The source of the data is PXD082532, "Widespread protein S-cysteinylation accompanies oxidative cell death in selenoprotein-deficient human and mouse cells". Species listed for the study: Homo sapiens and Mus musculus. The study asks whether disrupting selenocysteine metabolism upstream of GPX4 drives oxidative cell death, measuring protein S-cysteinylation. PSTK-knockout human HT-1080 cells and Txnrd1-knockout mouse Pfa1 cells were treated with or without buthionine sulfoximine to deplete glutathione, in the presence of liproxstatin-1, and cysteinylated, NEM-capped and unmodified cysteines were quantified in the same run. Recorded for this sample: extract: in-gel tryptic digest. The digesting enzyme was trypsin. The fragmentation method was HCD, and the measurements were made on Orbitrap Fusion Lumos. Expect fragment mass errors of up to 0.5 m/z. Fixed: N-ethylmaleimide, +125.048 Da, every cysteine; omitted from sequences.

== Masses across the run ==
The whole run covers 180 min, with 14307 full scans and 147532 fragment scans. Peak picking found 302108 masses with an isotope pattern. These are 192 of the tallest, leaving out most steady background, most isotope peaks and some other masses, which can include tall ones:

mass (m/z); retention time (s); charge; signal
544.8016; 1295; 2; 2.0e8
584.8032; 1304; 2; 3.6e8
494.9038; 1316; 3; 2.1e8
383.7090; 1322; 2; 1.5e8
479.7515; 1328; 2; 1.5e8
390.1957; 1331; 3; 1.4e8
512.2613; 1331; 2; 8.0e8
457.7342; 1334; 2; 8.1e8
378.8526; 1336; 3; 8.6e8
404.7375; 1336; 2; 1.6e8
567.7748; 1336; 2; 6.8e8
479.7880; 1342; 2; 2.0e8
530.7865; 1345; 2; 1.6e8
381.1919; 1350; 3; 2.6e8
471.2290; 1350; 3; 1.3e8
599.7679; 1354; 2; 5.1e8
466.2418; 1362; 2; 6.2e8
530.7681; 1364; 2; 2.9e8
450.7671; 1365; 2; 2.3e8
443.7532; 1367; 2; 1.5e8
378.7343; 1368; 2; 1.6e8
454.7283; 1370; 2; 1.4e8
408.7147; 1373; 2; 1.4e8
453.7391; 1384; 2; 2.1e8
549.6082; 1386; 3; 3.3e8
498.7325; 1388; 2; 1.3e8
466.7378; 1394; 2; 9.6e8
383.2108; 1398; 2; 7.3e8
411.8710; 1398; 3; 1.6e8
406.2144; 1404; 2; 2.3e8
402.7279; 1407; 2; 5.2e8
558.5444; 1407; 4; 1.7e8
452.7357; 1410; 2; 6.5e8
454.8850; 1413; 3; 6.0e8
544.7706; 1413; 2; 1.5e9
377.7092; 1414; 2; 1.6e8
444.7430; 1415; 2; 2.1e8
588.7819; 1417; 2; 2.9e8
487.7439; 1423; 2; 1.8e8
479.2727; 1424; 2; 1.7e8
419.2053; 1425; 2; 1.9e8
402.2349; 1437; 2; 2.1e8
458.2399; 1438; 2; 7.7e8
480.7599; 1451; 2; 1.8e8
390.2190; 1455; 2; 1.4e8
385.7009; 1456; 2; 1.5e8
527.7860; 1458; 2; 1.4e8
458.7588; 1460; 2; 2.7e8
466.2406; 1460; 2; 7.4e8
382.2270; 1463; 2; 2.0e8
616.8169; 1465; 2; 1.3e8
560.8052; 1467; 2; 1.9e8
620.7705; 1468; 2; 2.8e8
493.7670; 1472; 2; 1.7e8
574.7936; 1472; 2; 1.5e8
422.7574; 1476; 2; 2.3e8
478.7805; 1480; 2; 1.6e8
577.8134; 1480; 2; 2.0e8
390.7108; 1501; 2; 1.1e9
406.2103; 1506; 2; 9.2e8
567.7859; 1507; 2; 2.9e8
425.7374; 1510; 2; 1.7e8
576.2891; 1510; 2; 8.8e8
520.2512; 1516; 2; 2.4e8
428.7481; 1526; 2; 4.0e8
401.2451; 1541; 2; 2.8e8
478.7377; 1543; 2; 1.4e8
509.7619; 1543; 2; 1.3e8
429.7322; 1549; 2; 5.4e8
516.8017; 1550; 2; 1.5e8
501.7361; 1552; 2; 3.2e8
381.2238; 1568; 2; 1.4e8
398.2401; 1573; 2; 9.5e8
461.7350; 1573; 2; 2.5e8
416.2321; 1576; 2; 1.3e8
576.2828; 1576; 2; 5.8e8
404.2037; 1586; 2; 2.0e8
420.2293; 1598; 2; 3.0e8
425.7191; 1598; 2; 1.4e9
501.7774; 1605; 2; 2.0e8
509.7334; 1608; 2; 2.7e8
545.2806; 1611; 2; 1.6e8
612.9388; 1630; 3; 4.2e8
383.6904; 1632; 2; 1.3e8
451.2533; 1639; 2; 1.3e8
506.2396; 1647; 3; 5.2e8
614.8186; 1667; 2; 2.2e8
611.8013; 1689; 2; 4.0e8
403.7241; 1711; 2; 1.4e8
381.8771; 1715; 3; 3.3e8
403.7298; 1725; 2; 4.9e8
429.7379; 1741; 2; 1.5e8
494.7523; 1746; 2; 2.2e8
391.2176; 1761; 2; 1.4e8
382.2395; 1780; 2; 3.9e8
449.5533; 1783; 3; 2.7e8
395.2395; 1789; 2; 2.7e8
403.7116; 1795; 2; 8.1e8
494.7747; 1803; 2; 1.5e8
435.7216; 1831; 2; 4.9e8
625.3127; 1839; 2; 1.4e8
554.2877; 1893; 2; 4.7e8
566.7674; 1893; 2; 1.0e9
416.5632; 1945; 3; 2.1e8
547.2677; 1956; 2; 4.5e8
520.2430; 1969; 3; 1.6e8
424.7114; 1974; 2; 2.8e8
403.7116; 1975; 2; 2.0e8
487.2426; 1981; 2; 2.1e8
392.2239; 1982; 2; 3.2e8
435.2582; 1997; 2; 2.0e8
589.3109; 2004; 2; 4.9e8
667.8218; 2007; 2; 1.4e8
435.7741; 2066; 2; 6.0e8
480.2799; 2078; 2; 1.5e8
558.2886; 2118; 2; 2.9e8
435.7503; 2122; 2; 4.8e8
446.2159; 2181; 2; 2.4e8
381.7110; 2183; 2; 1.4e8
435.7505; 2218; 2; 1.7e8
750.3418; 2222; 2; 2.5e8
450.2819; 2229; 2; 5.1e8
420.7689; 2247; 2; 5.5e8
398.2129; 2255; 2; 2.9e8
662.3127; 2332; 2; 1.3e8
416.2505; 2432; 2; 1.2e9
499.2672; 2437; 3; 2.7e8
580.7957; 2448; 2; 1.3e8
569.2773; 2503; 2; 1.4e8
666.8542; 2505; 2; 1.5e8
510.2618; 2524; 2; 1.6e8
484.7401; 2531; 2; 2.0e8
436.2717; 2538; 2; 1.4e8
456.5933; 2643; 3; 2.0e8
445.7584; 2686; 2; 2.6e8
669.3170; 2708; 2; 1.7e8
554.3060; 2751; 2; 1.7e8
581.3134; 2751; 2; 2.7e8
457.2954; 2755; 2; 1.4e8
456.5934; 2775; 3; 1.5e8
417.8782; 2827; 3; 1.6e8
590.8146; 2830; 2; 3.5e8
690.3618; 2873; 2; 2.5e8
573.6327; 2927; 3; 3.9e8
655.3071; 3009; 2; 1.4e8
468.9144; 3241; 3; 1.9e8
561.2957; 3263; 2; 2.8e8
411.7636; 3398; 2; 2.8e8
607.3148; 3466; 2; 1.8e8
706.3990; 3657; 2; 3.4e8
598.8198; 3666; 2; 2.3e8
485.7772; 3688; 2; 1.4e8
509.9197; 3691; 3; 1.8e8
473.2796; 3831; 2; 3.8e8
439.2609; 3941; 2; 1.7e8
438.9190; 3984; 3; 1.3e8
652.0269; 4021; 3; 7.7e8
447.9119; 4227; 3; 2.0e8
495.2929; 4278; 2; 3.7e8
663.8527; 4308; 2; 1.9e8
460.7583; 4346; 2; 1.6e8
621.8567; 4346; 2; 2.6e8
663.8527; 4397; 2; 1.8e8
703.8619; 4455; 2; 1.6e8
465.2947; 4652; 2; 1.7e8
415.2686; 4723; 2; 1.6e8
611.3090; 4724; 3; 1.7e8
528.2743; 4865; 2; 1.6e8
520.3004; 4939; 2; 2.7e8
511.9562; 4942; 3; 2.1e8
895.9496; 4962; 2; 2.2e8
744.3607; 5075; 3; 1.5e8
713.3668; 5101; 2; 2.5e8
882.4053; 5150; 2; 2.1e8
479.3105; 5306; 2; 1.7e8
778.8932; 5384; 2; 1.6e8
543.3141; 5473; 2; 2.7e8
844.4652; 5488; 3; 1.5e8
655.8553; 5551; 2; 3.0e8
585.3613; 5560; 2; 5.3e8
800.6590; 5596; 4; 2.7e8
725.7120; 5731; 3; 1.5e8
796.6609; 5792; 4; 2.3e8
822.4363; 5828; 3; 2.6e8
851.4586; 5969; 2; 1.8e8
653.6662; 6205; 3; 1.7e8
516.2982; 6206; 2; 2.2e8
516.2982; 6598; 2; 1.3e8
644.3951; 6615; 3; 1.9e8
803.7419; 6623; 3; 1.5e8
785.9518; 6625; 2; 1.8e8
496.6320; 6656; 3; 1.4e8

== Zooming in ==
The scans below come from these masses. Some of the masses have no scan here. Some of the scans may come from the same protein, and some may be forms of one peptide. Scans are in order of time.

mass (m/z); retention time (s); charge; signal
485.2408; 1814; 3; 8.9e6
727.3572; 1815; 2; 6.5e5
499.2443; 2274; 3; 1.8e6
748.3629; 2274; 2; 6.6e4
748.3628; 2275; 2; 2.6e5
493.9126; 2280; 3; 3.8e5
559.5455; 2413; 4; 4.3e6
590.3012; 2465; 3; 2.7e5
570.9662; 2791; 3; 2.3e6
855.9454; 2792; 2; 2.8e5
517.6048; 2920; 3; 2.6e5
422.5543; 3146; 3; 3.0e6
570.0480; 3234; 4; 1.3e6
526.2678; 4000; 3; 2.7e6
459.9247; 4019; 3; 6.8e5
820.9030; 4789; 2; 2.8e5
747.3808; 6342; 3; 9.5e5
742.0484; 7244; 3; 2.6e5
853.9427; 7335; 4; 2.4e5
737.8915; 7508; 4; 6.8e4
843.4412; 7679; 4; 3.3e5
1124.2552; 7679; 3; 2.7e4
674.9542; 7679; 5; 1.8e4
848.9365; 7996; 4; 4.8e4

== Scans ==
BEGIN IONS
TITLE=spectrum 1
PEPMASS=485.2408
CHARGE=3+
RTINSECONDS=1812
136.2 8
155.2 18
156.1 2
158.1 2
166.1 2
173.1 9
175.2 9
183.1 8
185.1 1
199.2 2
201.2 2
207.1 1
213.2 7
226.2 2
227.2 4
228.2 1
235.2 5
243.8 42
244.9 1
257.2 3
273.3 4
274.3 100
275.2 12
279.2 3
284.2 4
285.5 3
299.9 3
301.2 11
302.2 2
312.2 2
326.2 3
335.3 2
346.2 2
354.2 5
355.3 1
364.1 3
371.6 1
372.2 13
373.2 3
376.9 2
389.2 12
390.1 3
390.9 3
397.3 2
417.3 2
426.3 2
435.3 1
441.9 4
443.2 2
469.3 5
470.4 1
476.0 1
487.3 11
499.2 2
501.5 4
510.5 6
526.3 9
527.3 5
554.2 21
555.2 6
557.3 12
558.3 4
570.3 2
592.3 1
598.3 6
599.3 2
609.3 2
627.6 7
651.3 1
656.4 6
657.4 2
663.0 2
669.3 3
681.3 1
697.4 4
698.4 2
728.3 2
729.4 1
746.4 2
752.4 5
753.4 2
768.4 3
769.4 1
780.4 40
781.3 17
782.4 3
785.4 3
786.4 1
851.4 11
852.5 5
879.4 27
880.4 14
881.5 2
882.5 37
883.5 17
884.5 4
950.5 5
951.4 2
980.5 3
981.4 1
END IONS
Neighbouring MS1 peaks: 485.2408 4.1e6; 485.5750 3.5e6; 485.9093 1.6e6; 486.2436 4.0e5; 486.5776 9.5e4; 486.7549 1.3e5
Fragment annotation: immonium Y = 136.2; a2 = 173.1; y1 = 175.2; b2-18 = 183.1; b2 = 201.2; y4^2 = 243.8; y2-17 = 257.2; y2 = 274.3; y3-17 = 372.2; y3-17+i = 373.2; y3 = 389.2; y3+i = 390.1; y8^2 = 441.9; y4-17 = 469.3; y4-17+i = 470.4; y9^2 = 510.5; b5-18 = 554.2; b5-18+i = 555.2; y5 = 557.3; y5+i = 558.3; y6 = 656.4; y6+i = 657.4; y12^2 = 663.0; b6 = 669.3; y7-17 = 768.4; y7-17+i = 769.4; b7-18 = 780.4; b7-18+i = 781.3; y7 = 785.4; y7+i = 786.4; b8-18 = 879.4; b8-18+i = 880.4; y8 = 882.5; y8+i = 883.5; b9-18 = 950.5; b9-18+i = 951.4
Interpretation: EAAYHPEVAPDVR
Certainty: 0.99
Protein: Talin-1 (TLN1, Q9Y490, Homo sapiens)

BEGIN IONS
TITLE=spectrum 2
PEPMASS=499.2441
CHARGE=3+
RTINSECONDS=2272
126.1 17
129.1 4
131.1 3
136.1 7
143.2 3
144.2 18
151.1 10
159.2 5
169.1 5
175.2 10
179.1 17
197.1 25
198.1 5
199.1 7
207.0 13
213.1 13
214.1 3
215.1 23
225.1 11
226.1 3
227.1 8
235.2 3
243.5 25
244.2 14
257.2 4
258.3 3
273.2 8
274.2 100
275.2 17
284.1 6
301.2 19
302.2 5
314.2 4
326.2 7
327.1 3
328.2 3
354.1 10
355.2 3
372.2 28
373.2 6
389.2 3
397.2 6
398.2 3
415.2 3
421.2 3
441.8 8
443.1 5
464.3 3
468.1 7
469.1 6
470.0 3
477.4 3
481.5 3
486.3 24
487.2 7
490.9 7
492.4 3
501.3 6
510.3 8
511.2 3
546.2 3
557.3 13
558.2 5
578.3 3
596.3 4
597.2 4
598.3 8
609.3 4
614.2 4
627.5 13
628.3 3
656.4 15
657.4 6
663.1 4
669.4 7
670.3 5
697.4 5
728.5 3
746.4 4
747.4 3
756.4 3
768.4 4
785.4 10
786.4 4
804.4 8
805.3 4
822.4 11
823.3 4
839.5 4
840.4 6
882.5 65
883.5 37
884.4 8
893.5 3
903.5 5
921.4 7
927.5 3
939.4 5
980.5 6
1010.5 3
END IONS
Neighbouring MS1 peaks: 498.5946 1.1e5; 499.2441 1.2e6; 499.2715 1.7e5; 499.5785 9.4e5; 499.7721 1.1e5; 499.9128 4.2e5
Relative to scan 1, this peptide measures about 42.01 Da heavier. Shared peaks include that scan's y1, y2, y5, y6, y7, y8, y8^2 and y9^2.
Fragment annotation: immonium Y = 136.1; a1 = 144.2; y1 = 175.2; a2 = 215.1; b2-18 = 225.1; y2 = 274.2; b3 = 314.2; y3-17 = 372.2; y3-17+i = 373.2; y8^2 = 441.8; y4 = 486.3; y4+i = 487.2; y9^2 = 510.3; y5 = 557.3; y5+i = 558.2; b5-18 = 596.3; b5 = 614.2; y11^2 = 627.5; y6 = 656.4; y6+i = 657.4; y7 = 785.4; y7+i = 786.4; b7 = 840.4; y8 = 882.5; y8+i = 883.5; b8 = 939.4; b9 = 1010.5
Interpretation: [Acetyl]-EAAYHPEVAPDVR
Certainty: 0.85
Runners-up: other - 0.15
Protein: Talin-1 (TLN1, Q9Y490, Homo sapiens)

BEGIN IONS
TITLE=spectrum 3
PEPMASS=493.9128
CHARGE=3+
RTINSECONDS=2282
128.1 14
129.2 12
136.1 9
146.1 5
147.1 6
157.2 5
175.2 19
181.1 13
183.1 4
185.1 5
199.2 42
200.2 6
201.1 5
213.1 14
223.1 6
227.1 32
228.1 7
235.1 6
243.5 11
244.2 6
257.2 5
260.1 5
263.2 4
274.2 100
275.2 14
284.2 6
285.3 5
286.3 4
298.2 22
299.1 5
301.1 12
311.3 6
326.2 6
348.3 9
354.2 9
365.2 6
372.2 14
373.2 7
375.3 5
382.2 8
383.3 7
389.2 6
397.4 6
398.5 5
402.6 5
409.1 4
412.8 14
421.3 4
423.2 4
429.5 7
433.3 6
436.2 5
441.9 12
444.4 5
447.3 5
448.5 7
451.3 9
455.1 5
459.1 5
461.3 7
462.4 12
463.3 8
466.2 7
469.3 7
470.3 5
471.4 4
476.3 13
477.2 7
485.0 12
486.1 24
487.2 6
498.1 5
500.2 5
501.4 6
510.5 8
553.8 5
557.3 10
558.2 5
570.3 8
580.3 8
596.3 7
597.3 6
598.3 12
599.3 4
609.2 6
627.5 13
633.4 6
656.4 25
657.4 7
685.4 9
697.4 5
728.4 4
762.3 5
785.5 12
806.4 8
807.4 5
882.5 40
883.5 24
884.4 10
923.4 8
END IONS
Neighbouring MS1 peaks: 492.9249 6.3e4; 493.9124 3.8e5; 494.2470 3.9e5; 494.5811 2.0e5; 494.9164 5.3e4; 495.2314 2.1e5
Against scan 1, this peptide measures about 26.02 Da heavier. Shared peaks include that scan's y1, y2, y5, y6, y7, y8 and y8^2. Moved by the same mass: scan 1's b2 to 227.1.
Fragment annotation: a1 = 128.1; immonium Y = 136.1; y1-18 = 157.2; y1 = 175.2; a2 = 199.2; b2 = 227.1; y2-17 = 257.2; y2 = 274.2; b3 = 298.2; b6^2 = 348.3; y3-17 = 372.2; b7^2 = 412.8; y8^2 = 441.9; b4 = 461.3; b8^2 = 462.4; y4-17 = 469.3; y5 = 557.3; a5 = 570.3; b5-18 = 580.3; b5 = 598.3; b5+i = 599.3; y11^2 = 627.5; y6 = 656.4; y6+i = 657.4; y7 = 785.5; b7-18 = 806.4; b7-18+i = 807.4; y8 = 882.5; y8+i = 883.5; b8 = 923.4
Interpretation: [Delta:H(2)C(2)]-EAAYHPEVAPDVR
Certainty: 0.85
Runners-up: other - 0.15
Protein: Talin-1 (TLN1, Q9Y490, Homo sapiens)

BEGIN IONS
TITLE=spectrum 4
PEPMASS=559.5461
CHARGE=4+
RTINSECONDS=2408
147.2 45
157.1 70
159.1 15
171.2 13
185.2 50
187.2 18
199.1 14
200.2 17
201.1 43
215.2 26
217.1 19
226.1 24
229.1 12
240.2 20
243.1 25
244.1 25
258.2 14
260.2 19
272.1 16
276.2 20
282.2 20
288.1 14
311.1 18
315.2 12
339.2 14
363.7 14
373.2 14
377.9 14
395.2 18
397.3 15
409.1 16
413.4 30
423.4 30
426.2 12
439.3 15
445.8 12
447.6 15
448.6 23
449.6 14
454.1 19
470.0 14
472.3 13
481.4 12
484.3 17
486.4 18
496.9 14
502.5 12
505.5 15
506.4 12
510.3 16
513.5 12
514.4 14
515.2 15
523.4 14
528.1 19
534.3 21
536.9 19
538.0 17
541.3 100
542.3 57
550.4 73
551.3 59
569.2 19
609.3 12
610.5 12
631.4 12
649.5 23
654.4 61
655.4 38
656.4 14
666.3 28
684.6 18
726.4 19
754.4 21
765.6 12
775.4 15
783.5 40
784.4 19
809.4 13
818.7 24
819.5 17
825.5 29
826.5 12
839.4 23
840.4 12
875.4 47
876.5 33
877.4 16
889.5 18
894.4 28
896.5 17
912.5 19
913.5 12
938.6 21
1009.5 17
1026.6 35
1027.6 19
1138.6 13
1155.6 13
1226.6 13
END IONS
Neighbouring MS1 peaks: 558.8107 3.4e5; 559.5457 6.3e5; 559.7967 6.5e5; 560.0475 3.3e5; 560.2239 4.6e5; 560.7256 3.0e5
Fragment annotation: y1 = 147.2; a2 = 157.1; b2 = 185.2; b4^2 = 201.1; y2 = 260.2; b3 = 272.1; a4 = 373.2; y3 = 397.3; b10^2 = 470.0; b5 = 472.3; y4 = 484.3; b11^2 = 505.5; y5 = 541.3; y12^2 = 649.5; y6 = 654.4; y7 = 783.5; y7+i = 784.4; y16^2 = 818.7; y8 = 912.5; y8+i = 913.5; b10 = 938.6; b11 or y9-17 = 1009.5; y9 = 1026.6; y9+i = 1027.6; y10-17 = 1138.6; y10 = 1155.6; y11 = 1226.6
Interpretation: LASEAKPAAVAAENEEIGSHIK
Certainty: 0.99
Protein: Talin-1 (TLN1, Q9Y490, Homo sapiens)

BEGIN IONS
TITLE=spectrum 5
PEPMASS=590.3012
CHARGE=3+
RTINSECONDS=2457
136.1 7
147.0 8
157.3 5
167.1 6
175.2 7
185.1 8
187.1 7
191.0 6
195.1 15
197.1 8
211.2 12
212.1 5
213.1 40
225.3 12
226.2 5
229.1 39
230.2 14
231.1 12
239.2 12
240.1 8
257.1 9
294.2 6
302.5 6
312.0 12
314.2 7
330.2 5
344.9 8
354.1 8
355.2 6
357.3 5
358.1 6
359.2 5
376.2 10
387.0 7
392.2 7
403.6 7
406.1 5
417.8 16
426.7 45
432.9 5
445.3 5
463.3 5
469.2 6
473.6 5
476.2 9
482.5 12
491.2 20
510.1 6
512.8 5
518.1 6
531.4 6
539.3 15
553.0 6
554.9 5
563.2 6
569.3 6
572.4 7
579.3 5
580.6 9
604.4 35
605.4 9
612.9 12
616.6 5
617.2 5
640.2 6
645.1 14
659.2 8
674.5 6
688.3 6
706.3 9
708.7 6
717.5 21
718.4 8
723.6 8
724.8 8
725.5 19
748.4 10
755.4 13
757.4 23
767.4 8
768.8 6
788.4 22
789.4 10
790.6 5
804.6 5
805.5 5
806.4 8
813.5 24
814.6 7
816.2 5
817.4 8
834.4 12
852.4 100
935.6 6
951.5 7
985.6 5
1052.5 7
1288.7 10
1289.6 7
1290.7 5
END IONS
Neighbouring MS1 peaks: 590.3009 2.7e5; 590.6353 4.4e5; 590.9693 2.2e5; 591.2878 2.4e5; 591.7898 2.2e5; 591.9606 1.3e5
Fragment annotation: a2 = 229.1; b2-18 = 239.2; b2 = 257.1; y3 = 376.2; b7^2 = 417.8; y12^3 = 476.2; b8-18^2 = 482.5; y4 = 491.2; y5 = 604.4; y5+i = 605.4; y11^2 = 645.1; b6 = 706.3; y6 = 717.5; y6+i = 718.4; y7 = 788.4; y7+i = 789.4; y14^2 = 813.5; b7-17 = 817.4; b7 = 834.4; y8 = 935.6; b9 = 1052.5; y11 = 1288.7; y11+i = 1289.6
Interpretation: [Acetyl]-TLSHPQQM[Oxidation]ALLDQTK
Certainty: 0.80
Runners-up: other - 0.20
Protein: Talin-1 (TLN1, Q9Y490, Homo sapiens), if the peptide is right

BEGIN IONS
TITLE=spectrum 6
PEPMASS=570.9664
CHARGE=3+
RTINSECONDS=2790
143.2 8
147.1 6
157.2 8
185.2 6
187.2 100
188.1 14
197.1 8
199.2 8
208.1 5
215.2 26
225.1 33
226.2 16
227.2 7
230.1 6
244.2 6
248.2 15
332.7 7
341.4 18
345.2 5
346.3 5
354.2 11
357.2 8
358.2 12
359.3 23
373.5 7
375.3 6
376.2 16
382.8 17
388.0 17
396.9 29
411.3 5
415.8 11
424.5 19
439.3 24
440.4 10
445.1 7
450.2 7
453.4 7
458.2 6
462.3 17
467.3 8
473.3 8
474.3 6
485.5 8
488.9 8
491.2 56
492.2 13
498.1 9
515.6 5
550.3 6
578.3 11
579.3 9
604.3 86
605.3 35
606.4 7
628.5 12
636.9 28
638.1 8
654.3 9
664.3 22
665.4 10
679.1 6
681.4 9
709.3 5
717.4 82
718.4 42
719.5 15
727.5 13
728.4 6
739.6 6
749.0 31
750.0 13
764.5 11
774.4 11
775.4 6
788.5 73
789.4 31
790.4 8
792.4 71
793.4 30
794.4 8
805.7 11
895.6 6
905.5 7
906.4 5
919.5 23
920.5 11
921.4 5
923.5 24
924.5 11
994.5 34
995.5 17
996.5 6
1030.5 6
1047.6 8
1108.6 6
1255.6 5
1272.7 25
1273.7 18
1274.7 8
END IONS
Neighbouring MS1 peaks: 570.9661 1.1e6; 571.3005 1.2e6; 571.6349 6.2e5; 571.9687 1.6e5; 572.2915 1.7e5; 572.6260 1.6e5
Fragment annotation: y1 = 147.1; a2 = 187.2; b2-18 = 197.1; b2 = 215.2; y2-18 = 230.1; y2 = 248.2; b6^2 = 332.7; y3-18 = 358.2; y3-17 or y6^2 = 359.3; y3 = 376.2; b7-18^2 = 388.0; b7^2 = 396.9; a4 = 411.3; b4 = 439.3; b8^2 = 462.3; b9-18^2 = 488.9; y4 = 491.2; y4+i = 492.2; b9^2 = 498.1; y5 = 604.3; y5+i = 605.3; y11^2 = 636.9; b6 = 664.3; b6+i = 665.4; y6 = 717.4; y6+i = 718.4; y13^2 = 749.0; y7 = 788.5; y7+i = 789.4; b7 = 792.4; b7+i = 793.4; y14^2 = 805.7; b8-18 = 905.5; y8 = 919.5; y8+i = 920.5; b8 = 923.5; b8+i = 924.5; b9 = 994.5; b9+i = 995.5; y9-17 = 1030.5; y9 = 1047.6; y11-17 = 1255.6; y11 = 1272.7; y11+i = 1273.7
Interpretation: TLSHPQQMALLDQTK
Certainty: 0.99
Protein: Talin-1 (TLN1, Q9Y490, Homo sapiens)

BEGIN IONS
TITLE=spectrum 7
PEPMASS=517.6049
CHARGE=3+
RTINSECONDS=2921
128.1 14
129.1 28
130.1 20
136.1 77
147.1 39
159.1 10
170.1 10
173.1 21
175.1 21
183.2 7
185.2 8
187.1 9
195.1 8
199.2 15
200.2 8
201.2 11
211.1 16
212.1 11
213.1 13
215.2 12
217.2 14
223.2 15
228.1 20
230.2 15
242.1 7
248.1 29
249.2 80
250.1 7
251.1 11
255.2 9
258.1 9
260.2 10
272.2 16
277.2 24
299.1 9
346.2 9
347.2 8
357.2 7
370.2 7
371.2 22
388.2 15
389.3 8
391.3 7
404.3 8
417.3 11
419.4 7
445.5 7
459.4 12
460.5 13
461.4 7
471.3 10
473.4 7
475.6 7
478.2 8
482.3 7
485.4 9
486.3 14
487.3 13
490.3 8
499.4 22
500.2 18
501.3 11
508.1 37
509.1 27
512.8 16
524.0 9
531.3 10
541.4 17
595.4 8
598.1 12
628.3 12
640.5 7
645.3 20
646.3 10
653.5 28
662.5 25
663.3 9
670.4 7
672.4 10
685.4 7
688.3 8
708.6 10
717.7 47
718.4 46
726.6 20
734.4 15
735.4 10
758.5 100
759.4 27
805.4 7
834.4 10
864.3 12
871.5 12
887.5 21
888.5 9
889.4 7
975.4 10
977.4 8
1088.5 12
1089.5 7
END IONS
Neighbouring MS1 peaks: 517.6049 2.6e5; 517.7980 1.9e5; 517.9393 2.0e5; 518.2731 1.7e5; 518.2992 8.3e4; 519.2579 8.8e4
Fragment annotation: y1-18 = 129.1; y1 = 147.1; b2-17 = 211.1; b2 = 228.1; y2-18 = 230.2; y2 = 248.1; b3 = 357.2; y4 = 460.5; b8^2 = 475.6; y9^2 = 512.8; y5 = 531.3; y10^2 = 541.4; y11^2 = 598.1; y12^2 = 662.5; y13^2 = 726.6; y8 = 887.5; y8+i = 888.5
Interpretation: VQELGHGCAALVTK
Certainty: 0.99
Protein: Talin-1 (TLN1, Q9Y490, Homo sapiens)

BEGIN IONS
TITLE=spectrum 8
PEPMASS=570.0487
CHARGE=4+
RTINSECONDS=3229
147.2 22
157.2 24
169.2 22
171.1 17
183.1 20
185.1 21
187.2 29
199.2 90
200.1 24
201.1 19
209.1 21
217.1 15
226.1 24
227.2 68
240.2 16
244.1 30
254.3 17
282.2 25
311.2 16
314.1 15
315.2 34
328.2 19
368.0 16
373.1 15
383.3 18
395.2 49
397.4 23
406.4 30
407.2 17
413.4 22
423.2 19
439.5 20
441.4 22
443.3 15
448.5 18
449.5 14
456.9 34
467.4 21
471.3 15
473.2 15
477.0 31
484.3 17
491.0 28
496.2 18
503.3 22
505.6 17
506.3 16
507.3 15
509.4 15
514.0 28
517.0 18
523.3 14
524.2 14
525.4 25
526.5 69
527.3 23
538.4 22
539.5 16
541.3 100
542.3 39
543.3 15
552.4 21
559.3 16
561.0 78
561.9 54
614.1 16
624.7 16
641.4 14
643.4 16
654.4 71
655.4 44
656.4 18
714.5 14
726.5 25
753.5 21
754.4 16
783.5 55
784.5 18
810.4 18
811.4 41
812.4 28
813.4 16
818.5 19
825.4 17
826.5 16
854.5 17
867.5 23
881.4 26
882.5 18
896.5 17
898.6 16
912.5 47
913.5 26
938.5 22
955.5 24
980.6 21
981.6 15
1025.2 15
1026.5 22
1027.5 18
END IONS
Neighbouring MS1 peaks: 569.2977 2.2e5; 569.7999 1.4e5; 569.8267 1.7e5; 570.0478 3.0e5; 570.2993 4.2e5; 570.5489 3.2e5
Against scan 4, the neutral mass is about 42.01 Da heavier. Shared peaks include scan 4's y1, y4, y5, y6, y7, y8, y9 and y16^2. Shifted by that mass, divided by the ion's charge: scan 4's b2 to 227.2, b3 to 314.1, b10 to 980.6, b10^2 to 491.0, b11^2 to 526.5.
Fragment annotation: y1 = 147.2; a2 = 199.2; b2-18 = 209.1; b2 = 227.2; b3 = 314.1; b9^2 = 441.4; b4 = 443.3; y8^2 = 456.9; y4 = 484.3; b10^2 = 491.0; b5-18 = 496.2; y5-18 = 523.3; b11^2 = 526.5; y5 = 541.3; y5+i = 542.3; y6 = 654.4; y7 = 783.5; y7+i = 784.5; b8 = 810.4; y16^2 = 818.5; b9 = 881.4; y8 = 912.5; y8+i = 913.5; b10 = 980.6; b10+i = 981.6; y9 = 1026.5; y9+i = 1027.5
Interpretation: [Acetyl]-LASEAKPAAVAAENEEIGSHIK
Certainty: 0.80
Runners-up: other - 0.20
Protein: Talin-1 (TLN1, Q9Y490, Homo sapiens), if the peptide is right

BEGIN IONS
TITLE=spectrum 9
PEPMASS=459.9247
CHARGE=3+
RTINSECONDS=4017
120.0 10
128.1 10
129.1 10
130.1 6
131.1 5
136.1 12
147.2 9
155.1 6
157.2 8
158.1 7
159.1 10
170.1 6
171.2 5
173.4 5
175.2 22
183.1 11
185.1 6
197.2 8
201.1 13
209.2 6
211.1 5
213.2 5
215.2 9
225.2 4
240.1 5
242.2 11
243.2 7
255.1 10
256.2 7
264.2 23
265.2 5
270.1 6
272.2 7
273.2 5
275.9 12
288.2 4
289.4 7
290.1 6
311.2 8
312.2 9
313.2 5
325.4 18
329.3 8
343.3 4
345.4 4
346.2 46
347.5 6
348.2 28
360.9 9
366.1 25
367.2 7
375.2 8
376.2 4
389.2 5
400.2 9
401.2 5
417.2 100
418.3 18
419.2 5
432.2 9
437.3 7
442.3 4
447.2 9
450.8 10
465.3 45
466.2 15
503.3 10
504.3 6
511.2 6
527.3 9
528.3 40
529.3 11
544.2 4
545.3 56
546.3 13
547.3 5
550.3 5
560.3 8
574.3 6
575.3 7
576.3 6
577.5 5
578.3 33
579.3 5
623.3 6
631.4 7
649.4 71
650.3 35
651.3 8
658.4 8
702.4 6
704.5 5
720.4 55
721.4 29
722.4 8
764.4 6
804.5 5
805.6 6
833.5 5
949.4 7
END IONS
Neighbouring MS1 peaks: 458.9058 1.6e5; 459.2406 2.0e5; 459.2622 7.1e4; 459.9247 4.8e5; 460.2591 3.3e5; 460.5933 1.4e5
Fragment annotation: y1 = 175.2; a2 = 201.1; b2-18 = 211.1; y2-17 = 272.2; b6^2 = 325.4; y3 = 346.2; b3-18 = 348.2; b7^2 = 360.9; b3 = 366.1; b3+i = 367.2; y4-17 = 400.2; y4 = 417.2; y4+i = 418.3; b4-18 = 447.2; b4 = 465.3; b4+i = 466.2; y5-18 = 527.3; y5-17 = 528.3; y5-17+i = 529.3; y5 = 545.3; y5+i = 546.3; b5-18 = 560.3; y11^2 = 575.3; b5 = 578.3; b5+i = 579.3; b6 = 649.4; b6+i = 650.3; y6 = 658.4; b7-18 = 702.4; b7 = 720.4; b7+i = 721.4; b8 = 833.5
Interpretation: [Acetyl]-VSHVLAALQAGNR
Certainty: 0.80
Runners-up: other - 0.20
Protein: Talin-1 (TLN1, Q9Y490, Homo sapiens), if the peptide is right

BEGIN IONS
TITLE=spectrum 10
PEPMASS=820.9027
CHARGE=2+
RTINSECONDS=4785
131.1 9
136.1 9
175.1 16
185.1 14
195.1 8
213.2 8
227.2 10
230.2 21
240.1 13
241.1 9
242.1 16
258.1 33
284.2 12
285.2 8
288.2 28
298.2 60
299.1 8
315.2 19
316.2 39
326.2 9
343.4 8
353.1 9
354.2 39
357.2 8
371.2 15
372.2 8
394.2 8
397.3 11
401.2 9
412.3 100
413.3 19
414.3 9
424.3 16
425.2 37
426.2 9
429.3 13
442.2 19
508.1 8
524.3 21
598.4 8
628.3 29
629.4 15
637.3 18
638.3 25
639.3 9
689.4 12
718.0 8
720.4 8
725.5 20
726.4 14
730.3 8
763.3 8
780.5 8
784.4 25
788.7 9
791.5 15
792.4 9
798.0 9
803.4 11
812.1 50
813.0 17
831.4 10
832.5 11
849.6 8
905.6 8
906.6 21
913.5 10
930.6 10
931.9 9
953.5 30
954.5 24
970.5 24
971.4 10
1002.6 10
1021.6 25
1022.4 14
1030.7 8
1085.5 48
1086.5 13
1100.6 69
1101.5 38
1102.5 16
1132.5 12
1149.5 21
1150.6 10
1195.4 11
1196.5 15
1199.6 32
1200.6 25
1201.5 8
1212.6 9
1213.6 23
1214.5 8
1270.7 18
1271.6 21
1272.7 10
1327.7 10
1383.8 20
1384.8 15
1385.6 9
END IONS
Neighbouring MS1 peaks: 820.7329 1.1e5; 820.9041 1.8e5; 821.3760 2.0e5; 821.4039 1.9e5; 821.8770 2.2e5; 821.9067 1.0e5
Fragment annotation: a2 = 230.2; b2-18 = 240.1; b2 = 258.1; y3-17 = 298.2; y3 = 315.2; b3-18 = 353.1; b3-17 = 354.2; b3 = 371.2; y4-18 = 394.2; y4 = 412.3; y4+i = 413.3; b4-18 = 424.3; b4-17 = 425.2; b4-17+i = 426.2; b4 = 442.2; b5-17 or y5-17 = 524.3; y6 = 638.3; y6+i = 639.3; y7 = 725.5; precursor-18^2 = 812.1; y8 = 953.5; y8+i = 954.5; y9 = 1100.6; y9+i = 1101.5; y10 = 1199.6; y10+i = 1200.6; b10-17 = 1212.6; y11 = 1270.7; y12 = 1383.8; y12+i = 1384.8
Interpretation: QELAVFCSPEPPAK
Certainty: 0.99
Protein: Talin-1 (TLN1, Q9Y490, Homo sapiens)

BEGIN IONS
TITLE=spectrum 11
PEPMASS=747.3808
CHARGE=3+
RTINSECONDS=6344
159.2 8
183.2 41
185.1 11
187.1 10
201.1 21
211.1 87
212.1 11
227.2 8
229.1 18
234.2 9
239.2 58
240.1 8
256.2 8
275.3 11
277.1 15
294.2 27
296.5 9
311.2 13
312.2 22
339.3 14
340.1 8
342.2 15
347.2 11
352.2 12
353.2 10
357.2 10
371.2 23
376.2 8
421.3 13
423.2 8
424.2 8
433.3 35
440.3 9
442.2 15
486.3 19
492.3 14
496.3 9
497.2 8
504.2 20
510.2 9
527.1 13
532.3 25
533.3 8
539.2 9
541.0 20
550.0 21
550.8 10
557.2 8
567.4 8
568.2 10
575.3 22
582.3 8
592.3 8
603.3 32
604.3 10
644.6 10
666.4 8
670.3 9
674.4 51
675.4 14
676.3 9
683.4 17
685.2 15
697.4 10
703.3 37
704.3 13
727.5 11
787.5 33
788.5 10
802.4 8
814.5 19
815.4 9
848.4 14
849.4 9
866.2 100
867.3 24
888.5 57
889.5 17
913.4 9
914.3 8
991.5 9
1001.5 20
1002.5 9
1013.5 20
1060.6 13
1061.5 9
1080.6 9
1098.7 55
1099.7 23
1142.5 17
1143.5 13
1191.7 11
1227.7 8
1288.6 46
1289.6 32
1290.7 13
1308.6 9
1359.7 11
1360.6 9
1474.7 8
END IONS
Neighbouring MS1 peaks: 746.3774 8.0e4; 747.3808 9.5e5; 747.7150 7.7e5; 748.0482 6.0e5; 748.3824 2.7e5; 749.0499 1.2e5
Fragment annotation: a2 = 201.1; b2-18 = 211.1; b2 = 229.1; y2 = 234.2; b3 = 357.2; y4 = 376.2; y5 = 433.3; b4-18 = 486.3; b4 = 504.2; y6 = 532.3; y6+i = 533.3; y12^2 = 550.0; b5-18 = 557.2; b5 = 575.3; y7 = 603.3; y7+i = 604.3; y8 = 674.4; y8+i = 675.4; b6 = 703.3; b6+i = 704.3; b12^2 = 727.5; y9 = 787.5; y9+i = 788.5; b7-18 = 848.4; y10 = 888.5; y10+i = 889.5; y11 = 1001.5; y11+i = 1002.5; b8 = 1013.5; y12 = 1098.7; y12+i = 1099.7; b9 = 1142.5; b9+i = 1143.5; y13 = 1227.7
Interpretation: [Acetyl]-VSQM[Oxidation]AQYFEPLTLAAVGAASK
Certainty: 0.85
Runners-up: other - 0.15
Protein: Talin-1 (TLN1, Q9Y490, Homo sapiens)

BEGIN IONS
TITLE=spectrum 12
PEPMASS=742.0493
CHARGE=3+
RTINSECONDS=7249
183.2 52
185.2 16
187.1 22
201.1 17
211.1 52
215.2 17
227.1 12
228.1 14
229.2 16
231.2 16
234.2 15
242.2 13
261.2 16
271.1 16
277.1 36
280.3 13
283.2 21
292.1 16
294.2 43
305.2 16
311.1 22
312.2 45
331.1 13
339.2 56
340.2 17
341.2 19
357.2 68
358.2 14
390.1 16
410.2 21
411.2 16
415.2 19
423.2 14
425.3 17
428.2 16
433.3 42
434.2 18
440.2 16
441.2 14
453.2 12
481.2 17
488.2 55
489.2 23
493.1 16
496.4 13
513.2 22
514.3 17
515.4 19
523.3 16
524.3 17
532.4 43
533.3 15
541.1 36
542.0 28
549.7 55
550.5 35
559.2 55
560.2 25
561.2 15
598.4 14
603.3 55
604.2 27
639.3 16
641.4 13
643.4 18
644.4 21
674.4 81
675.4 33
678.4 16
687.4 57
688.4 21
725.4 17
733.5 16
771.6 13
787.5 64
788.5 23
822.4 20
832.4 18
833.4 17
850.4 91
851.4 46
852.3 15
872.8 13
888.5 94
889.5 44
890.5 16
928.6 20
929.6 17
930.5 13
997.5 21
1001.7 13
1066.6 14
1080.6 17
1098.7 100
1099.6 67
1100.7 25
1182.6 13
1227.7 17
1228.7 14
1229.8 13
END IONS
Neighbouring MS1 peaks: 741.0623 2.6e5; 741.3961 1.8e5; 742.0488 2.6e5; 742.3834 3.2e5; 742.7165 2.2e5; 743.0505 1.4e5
Compared with scan 11, the neutral mass is about 15.99 Da lighter. The peaks in common include scan 11's y7, y8, y9, y10, y11, y12, y12^2 and y13. Moved by the same mass: that scan's b3 to 341.2, b4 to 488.2, b5 to 559.2, b6 to 687.4, b8 to 997.5.
Fragment annotation: a2 = 185.2; y2 = 234.2; y3 = 305.2; b3 = 341.2; y5-18 = 415.2; y5 = 433.3; b4 = 488.2; b4+i = 489.2; y6 = 532.4; y6+i = 533.3; y12^2 = 549.7; b5 = 559.2; b5+i = 560.2; y7 = 603.3; y7+i = 604.2; y8 = 674.4; y8+i = 675.4; b6 = 687.4; b6+i = 688.4; y9 = 787.5; y9+i = 788.5; a7 = 822.4; b7-18 = 832.4; b7 = 850.4; b7+i = 851.4; y10 = 888.5; y10+i = 889.5; b8 = 997.5; y11 = 1001.7; y12 = 1098.7; y12+i = 1099.6; y13 = 1227.7; y13+i = 1228.7
Interpretation: [Delta:H(2)C(2)]-VSQM[Oxidation]AQYFEPLTLAAVGAASK
Certainty: 0.75
Runners-up: other - 0.25
Protein: Talin-1 (TLN1, Q9Y490, Homo sapiens), if the peptide is right

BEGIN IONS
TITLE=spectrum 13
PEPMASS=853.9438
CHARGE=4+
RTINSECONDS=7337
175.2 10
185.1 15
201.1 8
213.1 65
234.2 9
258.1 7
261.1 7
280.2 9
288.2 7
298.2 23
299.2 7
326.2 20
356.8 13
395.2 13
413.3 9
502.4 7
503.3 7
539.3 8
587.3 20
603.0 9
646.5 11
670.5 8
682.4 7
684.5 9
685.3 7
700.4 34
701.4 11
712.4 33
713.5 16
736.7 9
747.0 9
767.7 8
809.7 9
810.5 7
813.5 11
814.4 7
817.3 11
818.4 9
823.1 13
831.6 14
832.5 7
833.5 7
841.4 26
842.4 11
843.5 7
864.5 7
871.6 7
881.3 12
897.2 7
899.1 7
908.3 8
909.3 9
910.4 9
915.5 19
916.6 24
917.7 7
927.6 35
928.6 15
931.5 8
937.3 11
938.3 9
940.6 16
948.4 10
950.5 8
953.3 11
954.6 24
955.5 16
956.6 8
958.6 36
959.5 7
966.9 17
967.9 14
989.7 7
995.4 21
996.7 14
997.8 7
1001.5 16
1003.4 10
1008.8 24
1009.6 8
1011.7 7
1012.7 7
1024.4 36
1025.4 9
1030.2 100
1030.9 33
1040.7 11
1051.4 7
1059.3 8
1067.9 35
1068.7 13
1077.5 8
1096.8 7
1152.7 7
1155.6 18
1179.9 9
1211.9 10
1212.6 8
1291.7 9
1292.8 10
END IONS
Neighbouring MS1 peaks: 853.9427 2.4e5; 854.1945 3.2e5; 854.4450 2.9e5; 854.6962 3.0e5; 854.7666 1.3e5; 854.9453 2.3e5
Fragment annotation: y1 = 175.2; a2 = 185.1; b2 = 213.1; a3 = 298.2; b3 = 326.2; y7^2 = 356.8; b4-18 = 395.2; b4 = 413.3; y5 = 502.4; y11^2 = 603.0; y12^2 = 646.5; b6 = 670.5; b12^2 = 684.5; y7 = 712.4; y7+i = 713.5; y15^2 = 831.6; y8 = 841.4; y8+i = 842.4; y16^2 = 881.3; y25^3 = 915.5; y17^2 = 916.6; b17-18^2 = 931.5; b17^2 = 940.6; y9 = 954.6; y9+i = 955.5; y28^3 = 1030.2; y29^3 = 1067.9; y22^2 = 1211.9; y12 = 1291.7
Interpretation: [Delta:H(2)C(2)]-EGISQEALHTQM[Oxidation]LTAVQEISHLIEPLANAAR
Certainty: 0.90
Protein: Talin-1 (TLN1, Q9Y490, Homo sapiens)

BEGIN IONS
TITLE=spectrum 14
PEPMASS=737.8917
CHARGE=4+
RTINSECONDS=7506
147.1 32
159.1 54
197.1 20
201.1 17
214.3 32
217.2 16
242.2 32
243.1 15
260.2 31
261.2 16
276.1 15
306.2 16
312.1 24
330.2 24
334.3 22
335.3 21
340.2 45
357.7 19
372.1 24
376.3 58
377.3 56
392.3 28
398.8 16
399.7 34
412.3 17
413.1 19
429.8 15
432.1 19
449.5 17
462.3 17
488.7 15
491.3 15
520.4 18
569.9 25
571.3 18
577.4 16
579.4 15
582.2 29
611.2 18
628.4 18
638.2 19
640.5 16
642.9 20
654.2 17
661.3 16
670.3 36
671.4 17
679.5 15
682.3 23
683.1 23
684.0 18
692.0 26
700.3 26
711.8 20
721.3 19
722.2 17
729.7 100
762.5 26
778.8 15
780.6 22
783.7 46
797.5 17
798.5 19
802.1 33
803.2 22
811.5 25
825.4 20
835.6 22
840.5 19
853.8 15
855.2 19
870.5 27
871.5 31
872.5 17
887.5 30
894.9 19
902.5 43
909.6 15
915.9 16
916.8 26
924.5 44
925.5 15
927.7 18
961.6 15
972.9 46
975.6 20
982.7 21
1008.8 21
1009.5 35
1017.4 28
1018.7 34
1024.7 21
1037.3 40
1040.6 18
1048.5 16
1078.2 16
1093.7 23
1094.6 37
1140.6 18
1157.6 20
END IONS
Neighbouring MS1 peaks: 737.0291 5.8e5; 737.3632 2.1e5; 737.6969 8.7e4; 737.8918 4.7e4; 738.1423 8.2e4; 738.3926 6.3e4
Fragment annotation: y1 = 147.1; y2-18 = 242.2; y2 = 260.2; a2 = 330.2; b2-18 = 340.2; b5-18 = 582.2; y6 = 670.3; y6+i = 671.4; y19^3 = 729.7; y7 = 798.5; y14^2 = 802.1; y8-17 = 909.6; y17^2 = 972.9; y18^2 = 1037.3; y19^2 = 1093.7; y10 = 1140.6
Interpretation: ECANGYLELLDHVLLTLQKPSPELK
Certainty: 0.99
Protein: Talin-1 (TLN1, Q9Y490, Homo sapiens)

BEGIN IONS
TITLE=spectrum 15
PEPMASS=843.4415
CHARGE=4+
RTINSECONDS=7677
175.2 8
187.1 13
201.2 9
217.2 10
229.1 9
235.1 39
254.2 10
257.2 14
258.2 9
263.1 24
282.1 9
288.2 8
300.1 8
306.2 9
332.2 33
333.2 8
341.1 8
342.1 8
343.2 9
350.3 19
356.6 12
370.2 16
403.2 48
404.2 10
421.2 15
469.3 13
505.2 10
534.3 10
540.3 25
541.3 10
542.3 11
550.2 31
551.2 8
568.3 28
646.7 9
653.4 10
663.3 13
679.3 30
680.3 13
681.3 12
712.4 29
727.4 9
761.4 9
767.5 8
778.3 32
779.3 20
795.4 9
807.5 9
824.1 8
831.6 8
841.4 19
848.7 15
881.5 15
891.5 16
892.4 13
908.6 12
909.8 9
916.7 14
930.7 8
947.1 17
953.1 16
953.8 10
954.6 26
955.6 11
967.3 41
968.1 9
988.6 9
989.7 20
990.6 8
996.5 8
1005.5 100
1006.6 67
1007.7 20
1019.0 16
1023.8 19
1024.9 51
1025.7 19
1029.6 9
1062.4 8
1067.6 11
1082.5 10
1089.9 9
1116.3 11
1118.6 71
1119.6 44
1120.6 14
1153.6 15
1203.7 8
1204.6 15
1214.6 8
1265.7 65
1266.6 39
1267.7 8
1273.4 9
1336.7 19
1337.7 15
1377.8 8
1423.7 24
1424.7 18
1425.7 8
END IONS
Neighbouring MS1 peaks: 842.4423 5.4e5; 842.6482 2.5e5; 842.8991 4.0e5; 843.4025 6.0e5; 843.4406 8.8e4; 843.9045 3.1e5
Compared with scan 13, the neutral mass is about 42.01 Da lighter. Recurring here: scan 13's y1, y7, y8, y9, y15^2 and y17^2. Shifted by that mass, divided by the ion's charge: that scan's b12^2 to 663.3.
Fragment annotation: y1 = 175.2; b2 = 187.1; y2-17 = 229.1; b3-18 = 282.1; y8^2 = 421.2; b12^2 = 663.3; y7 = 712.4; y14^2 = 767.5; y15^2 = 831.6; y8 = 841.4; y23^3 = 848.7; y17^2 = 916.7; y26^3 = 953.1; y9 = 954.6; y9+i = 955.6; y18^2 = 967.3; y19^2 = 1023.8; y28^3 = 1024.9; y29^3 = 1062.4; y10 = 1067.6; y21^2 = 1153.6; y22^2 = 1203.7; y11 = 1204.6; b23^2 = 1265.7
Interpretation: EGISQEALHTQMLTAVQEISHLIEPLANAAR
Certainty: 0.99
Protein: Talin-1 (TLN1, Q9Y490, Homo sapiens)

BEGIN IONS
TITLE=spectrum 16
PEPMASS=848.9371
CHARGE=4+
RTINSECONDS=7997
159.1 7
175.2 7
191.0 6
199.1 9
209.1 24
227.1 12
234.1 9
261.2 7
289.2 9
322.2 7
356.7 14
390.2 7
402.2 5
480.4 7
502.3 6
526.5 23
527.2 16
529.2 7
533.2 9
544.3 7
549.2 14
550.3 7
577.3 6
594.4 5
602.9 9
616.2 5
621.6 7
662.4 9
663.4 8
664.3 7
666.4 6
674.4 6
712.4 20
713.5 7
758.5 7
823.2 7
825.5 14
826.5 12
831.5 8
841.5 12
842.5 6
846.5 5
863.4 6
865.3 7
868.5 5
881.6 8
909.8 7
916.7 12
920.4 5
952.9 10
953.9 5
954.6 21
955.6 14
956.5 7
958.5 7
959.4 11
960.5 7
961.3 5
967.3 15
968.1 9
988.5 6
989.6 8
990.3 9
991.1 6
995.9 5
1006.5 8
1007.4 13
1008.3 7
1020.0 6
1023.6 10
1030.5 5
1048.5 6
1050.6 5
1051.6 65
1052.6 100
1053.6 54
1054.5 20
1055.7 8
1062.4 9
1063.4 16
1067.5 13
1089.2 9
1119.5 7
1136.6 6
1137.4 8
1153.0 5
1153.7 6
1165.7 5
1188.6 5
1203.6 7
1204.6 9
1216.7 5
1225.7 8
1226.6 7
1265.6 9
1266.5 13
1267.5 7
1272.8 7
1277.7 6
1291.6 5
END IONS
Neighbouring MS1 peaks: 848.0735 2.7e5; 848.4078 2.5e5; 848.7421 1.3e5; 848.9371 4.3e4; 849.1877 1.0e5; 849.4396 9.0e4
Relative to scan 15, this peptide measures about 21.98 Da heavier. The peaks in common include scan 15's y11, y15^2, y17^2, y18^2, y19^2, y22^2, y26^3 and y29^3. Moved by the same mass: that scan's b2 to 209.1.
Fragment annotation: y3^2 = 159.1; y1 = 175.2; b2 = 209.1; b3 = 322.2; y7^2 = 356.7; y5 = 502.3; y11^2 = 602.9; b6 = 666.4; y7 = 712.4; y7+i = 713.5; y15^2 = 831.5; y8 = 841.5; y8+i = 842.5; y17^2 = 916.7; y26^3 = 952.9; y9 = 954.6; y9+i = 955.6; a9 = 959.4; y18^2 = 967.3; y19^2 = 1023.6; y10-17 = 1050.6; b19^2 = 1051.6; y29^3 = 1062.4; y10 = 1067.5; y20^2 = 1089.2; y22^2 = 1203.6; y11 = 1204.6; b11 = 1216.7; y12 = 1291.6
Interpretation: EGISQEALHTQMLTAVQEISHLIEPLANAAR plus a sodium ion in place of a proton (+21.982 Da), site not determined
Certainty: 0.90
Protein: Talin-1 (TLN1, Q9Y490, Homo sapiens)

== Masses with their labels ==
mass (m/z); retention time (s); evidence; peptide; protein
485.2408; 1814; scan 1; EAAYHPEVAPDVR; TLN1
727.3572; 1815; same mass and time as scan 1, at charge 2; EAAYHPEVAPDVR; TLN1
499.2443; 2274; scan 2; [Acetyl]-EAAYHPEVAPDVR; TLN1
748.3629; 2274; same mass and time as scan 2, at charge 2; [Acetyl]-EAAYHPEVAPDVR; TLN1
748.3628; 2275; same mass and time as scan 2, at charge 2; [Acetyl]-EAAYHPEVAPDVR; TLN1
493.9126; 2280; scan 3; [Delta:H(2)C(2)]-EAAYHPEVAPDVR; TLN1
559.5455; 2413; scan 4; LASEAKPAAVAAENEEIGSHIK; TLN1
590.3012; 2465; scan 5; [Acetyl]-TLSHPQQM[Oxidation]ALLDQTK (uncertain); TLN1, if the peptide is right
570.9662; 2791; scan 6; TLSHPQQMALLDQTK; TLN1
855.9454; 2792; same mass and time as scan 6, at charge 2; TLSHPQQMALLDQTK; TLN1
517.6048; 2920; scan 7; VQELGHGCAALVTK; TLN1
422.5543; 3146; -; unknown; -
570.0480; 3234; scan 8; [Acetyl]-LASEAKPAAVAAENEEIGSHIK (uncertain); TLN1, if the peptide is right
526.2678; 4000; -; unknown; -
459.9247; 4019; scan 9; [Acetyl]-VSHVLAALQAGNR (uncertain); TLN1, if the peptide is right
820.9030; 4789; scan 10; QELAVFCSPEPPAK; TLN1
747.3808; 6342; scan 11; [Acetyl]-VSQM[Oxidation]AQYFEPLTLAAVGAASK; TLN1
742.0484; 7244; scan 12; [Delta:H(2)C(2)]-VSQM[Oxidation]AQYFEPLTLAAVGAASK (uncertain); TLN1, if the peptide is right
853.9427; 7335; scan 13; [Delta:H(2)C(2)]-EGISQEALHTQM[Oxidation]LTAVQEISHLIEPLANAAR; TLN1
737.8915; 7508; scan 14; ECANGYLELLDHVLLTLQKPSPELK; TLN1
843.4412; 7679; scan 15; EGISQEALHTQMLTAVQEISHLIEPLANAAR; TLN1
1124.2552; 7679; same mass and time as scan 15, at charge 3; EGISQEALHTQMLTAVQEISHLIEPLANAAR; TLN1
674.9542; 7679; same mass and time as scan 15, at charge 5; EGISQEALHTQMLTAVQEISHLIEPLANAAR; TLN1
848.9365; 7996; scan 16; EGISQEALHTQMLTAVQEISHLIEPLANAAR with a sodium ion in place of a proton (+21.982 Da) (unlocalised); TLN1

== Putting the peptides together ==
- Scans 1, 2, 3, 4, 6, 7, 10, 11, 13, 14, 15 and 16: 8 peptides of Talin-1 (TLN1, Q9Y490, Homo sapiens). These scans cover residues 1691-1721, 1731-1766, 1896-1917, 1920-1933, 2155-2168, 2221-2233 and 2242-2266 of its 2541 residues. Scans 5, 8, 9 and 12 may belong here too.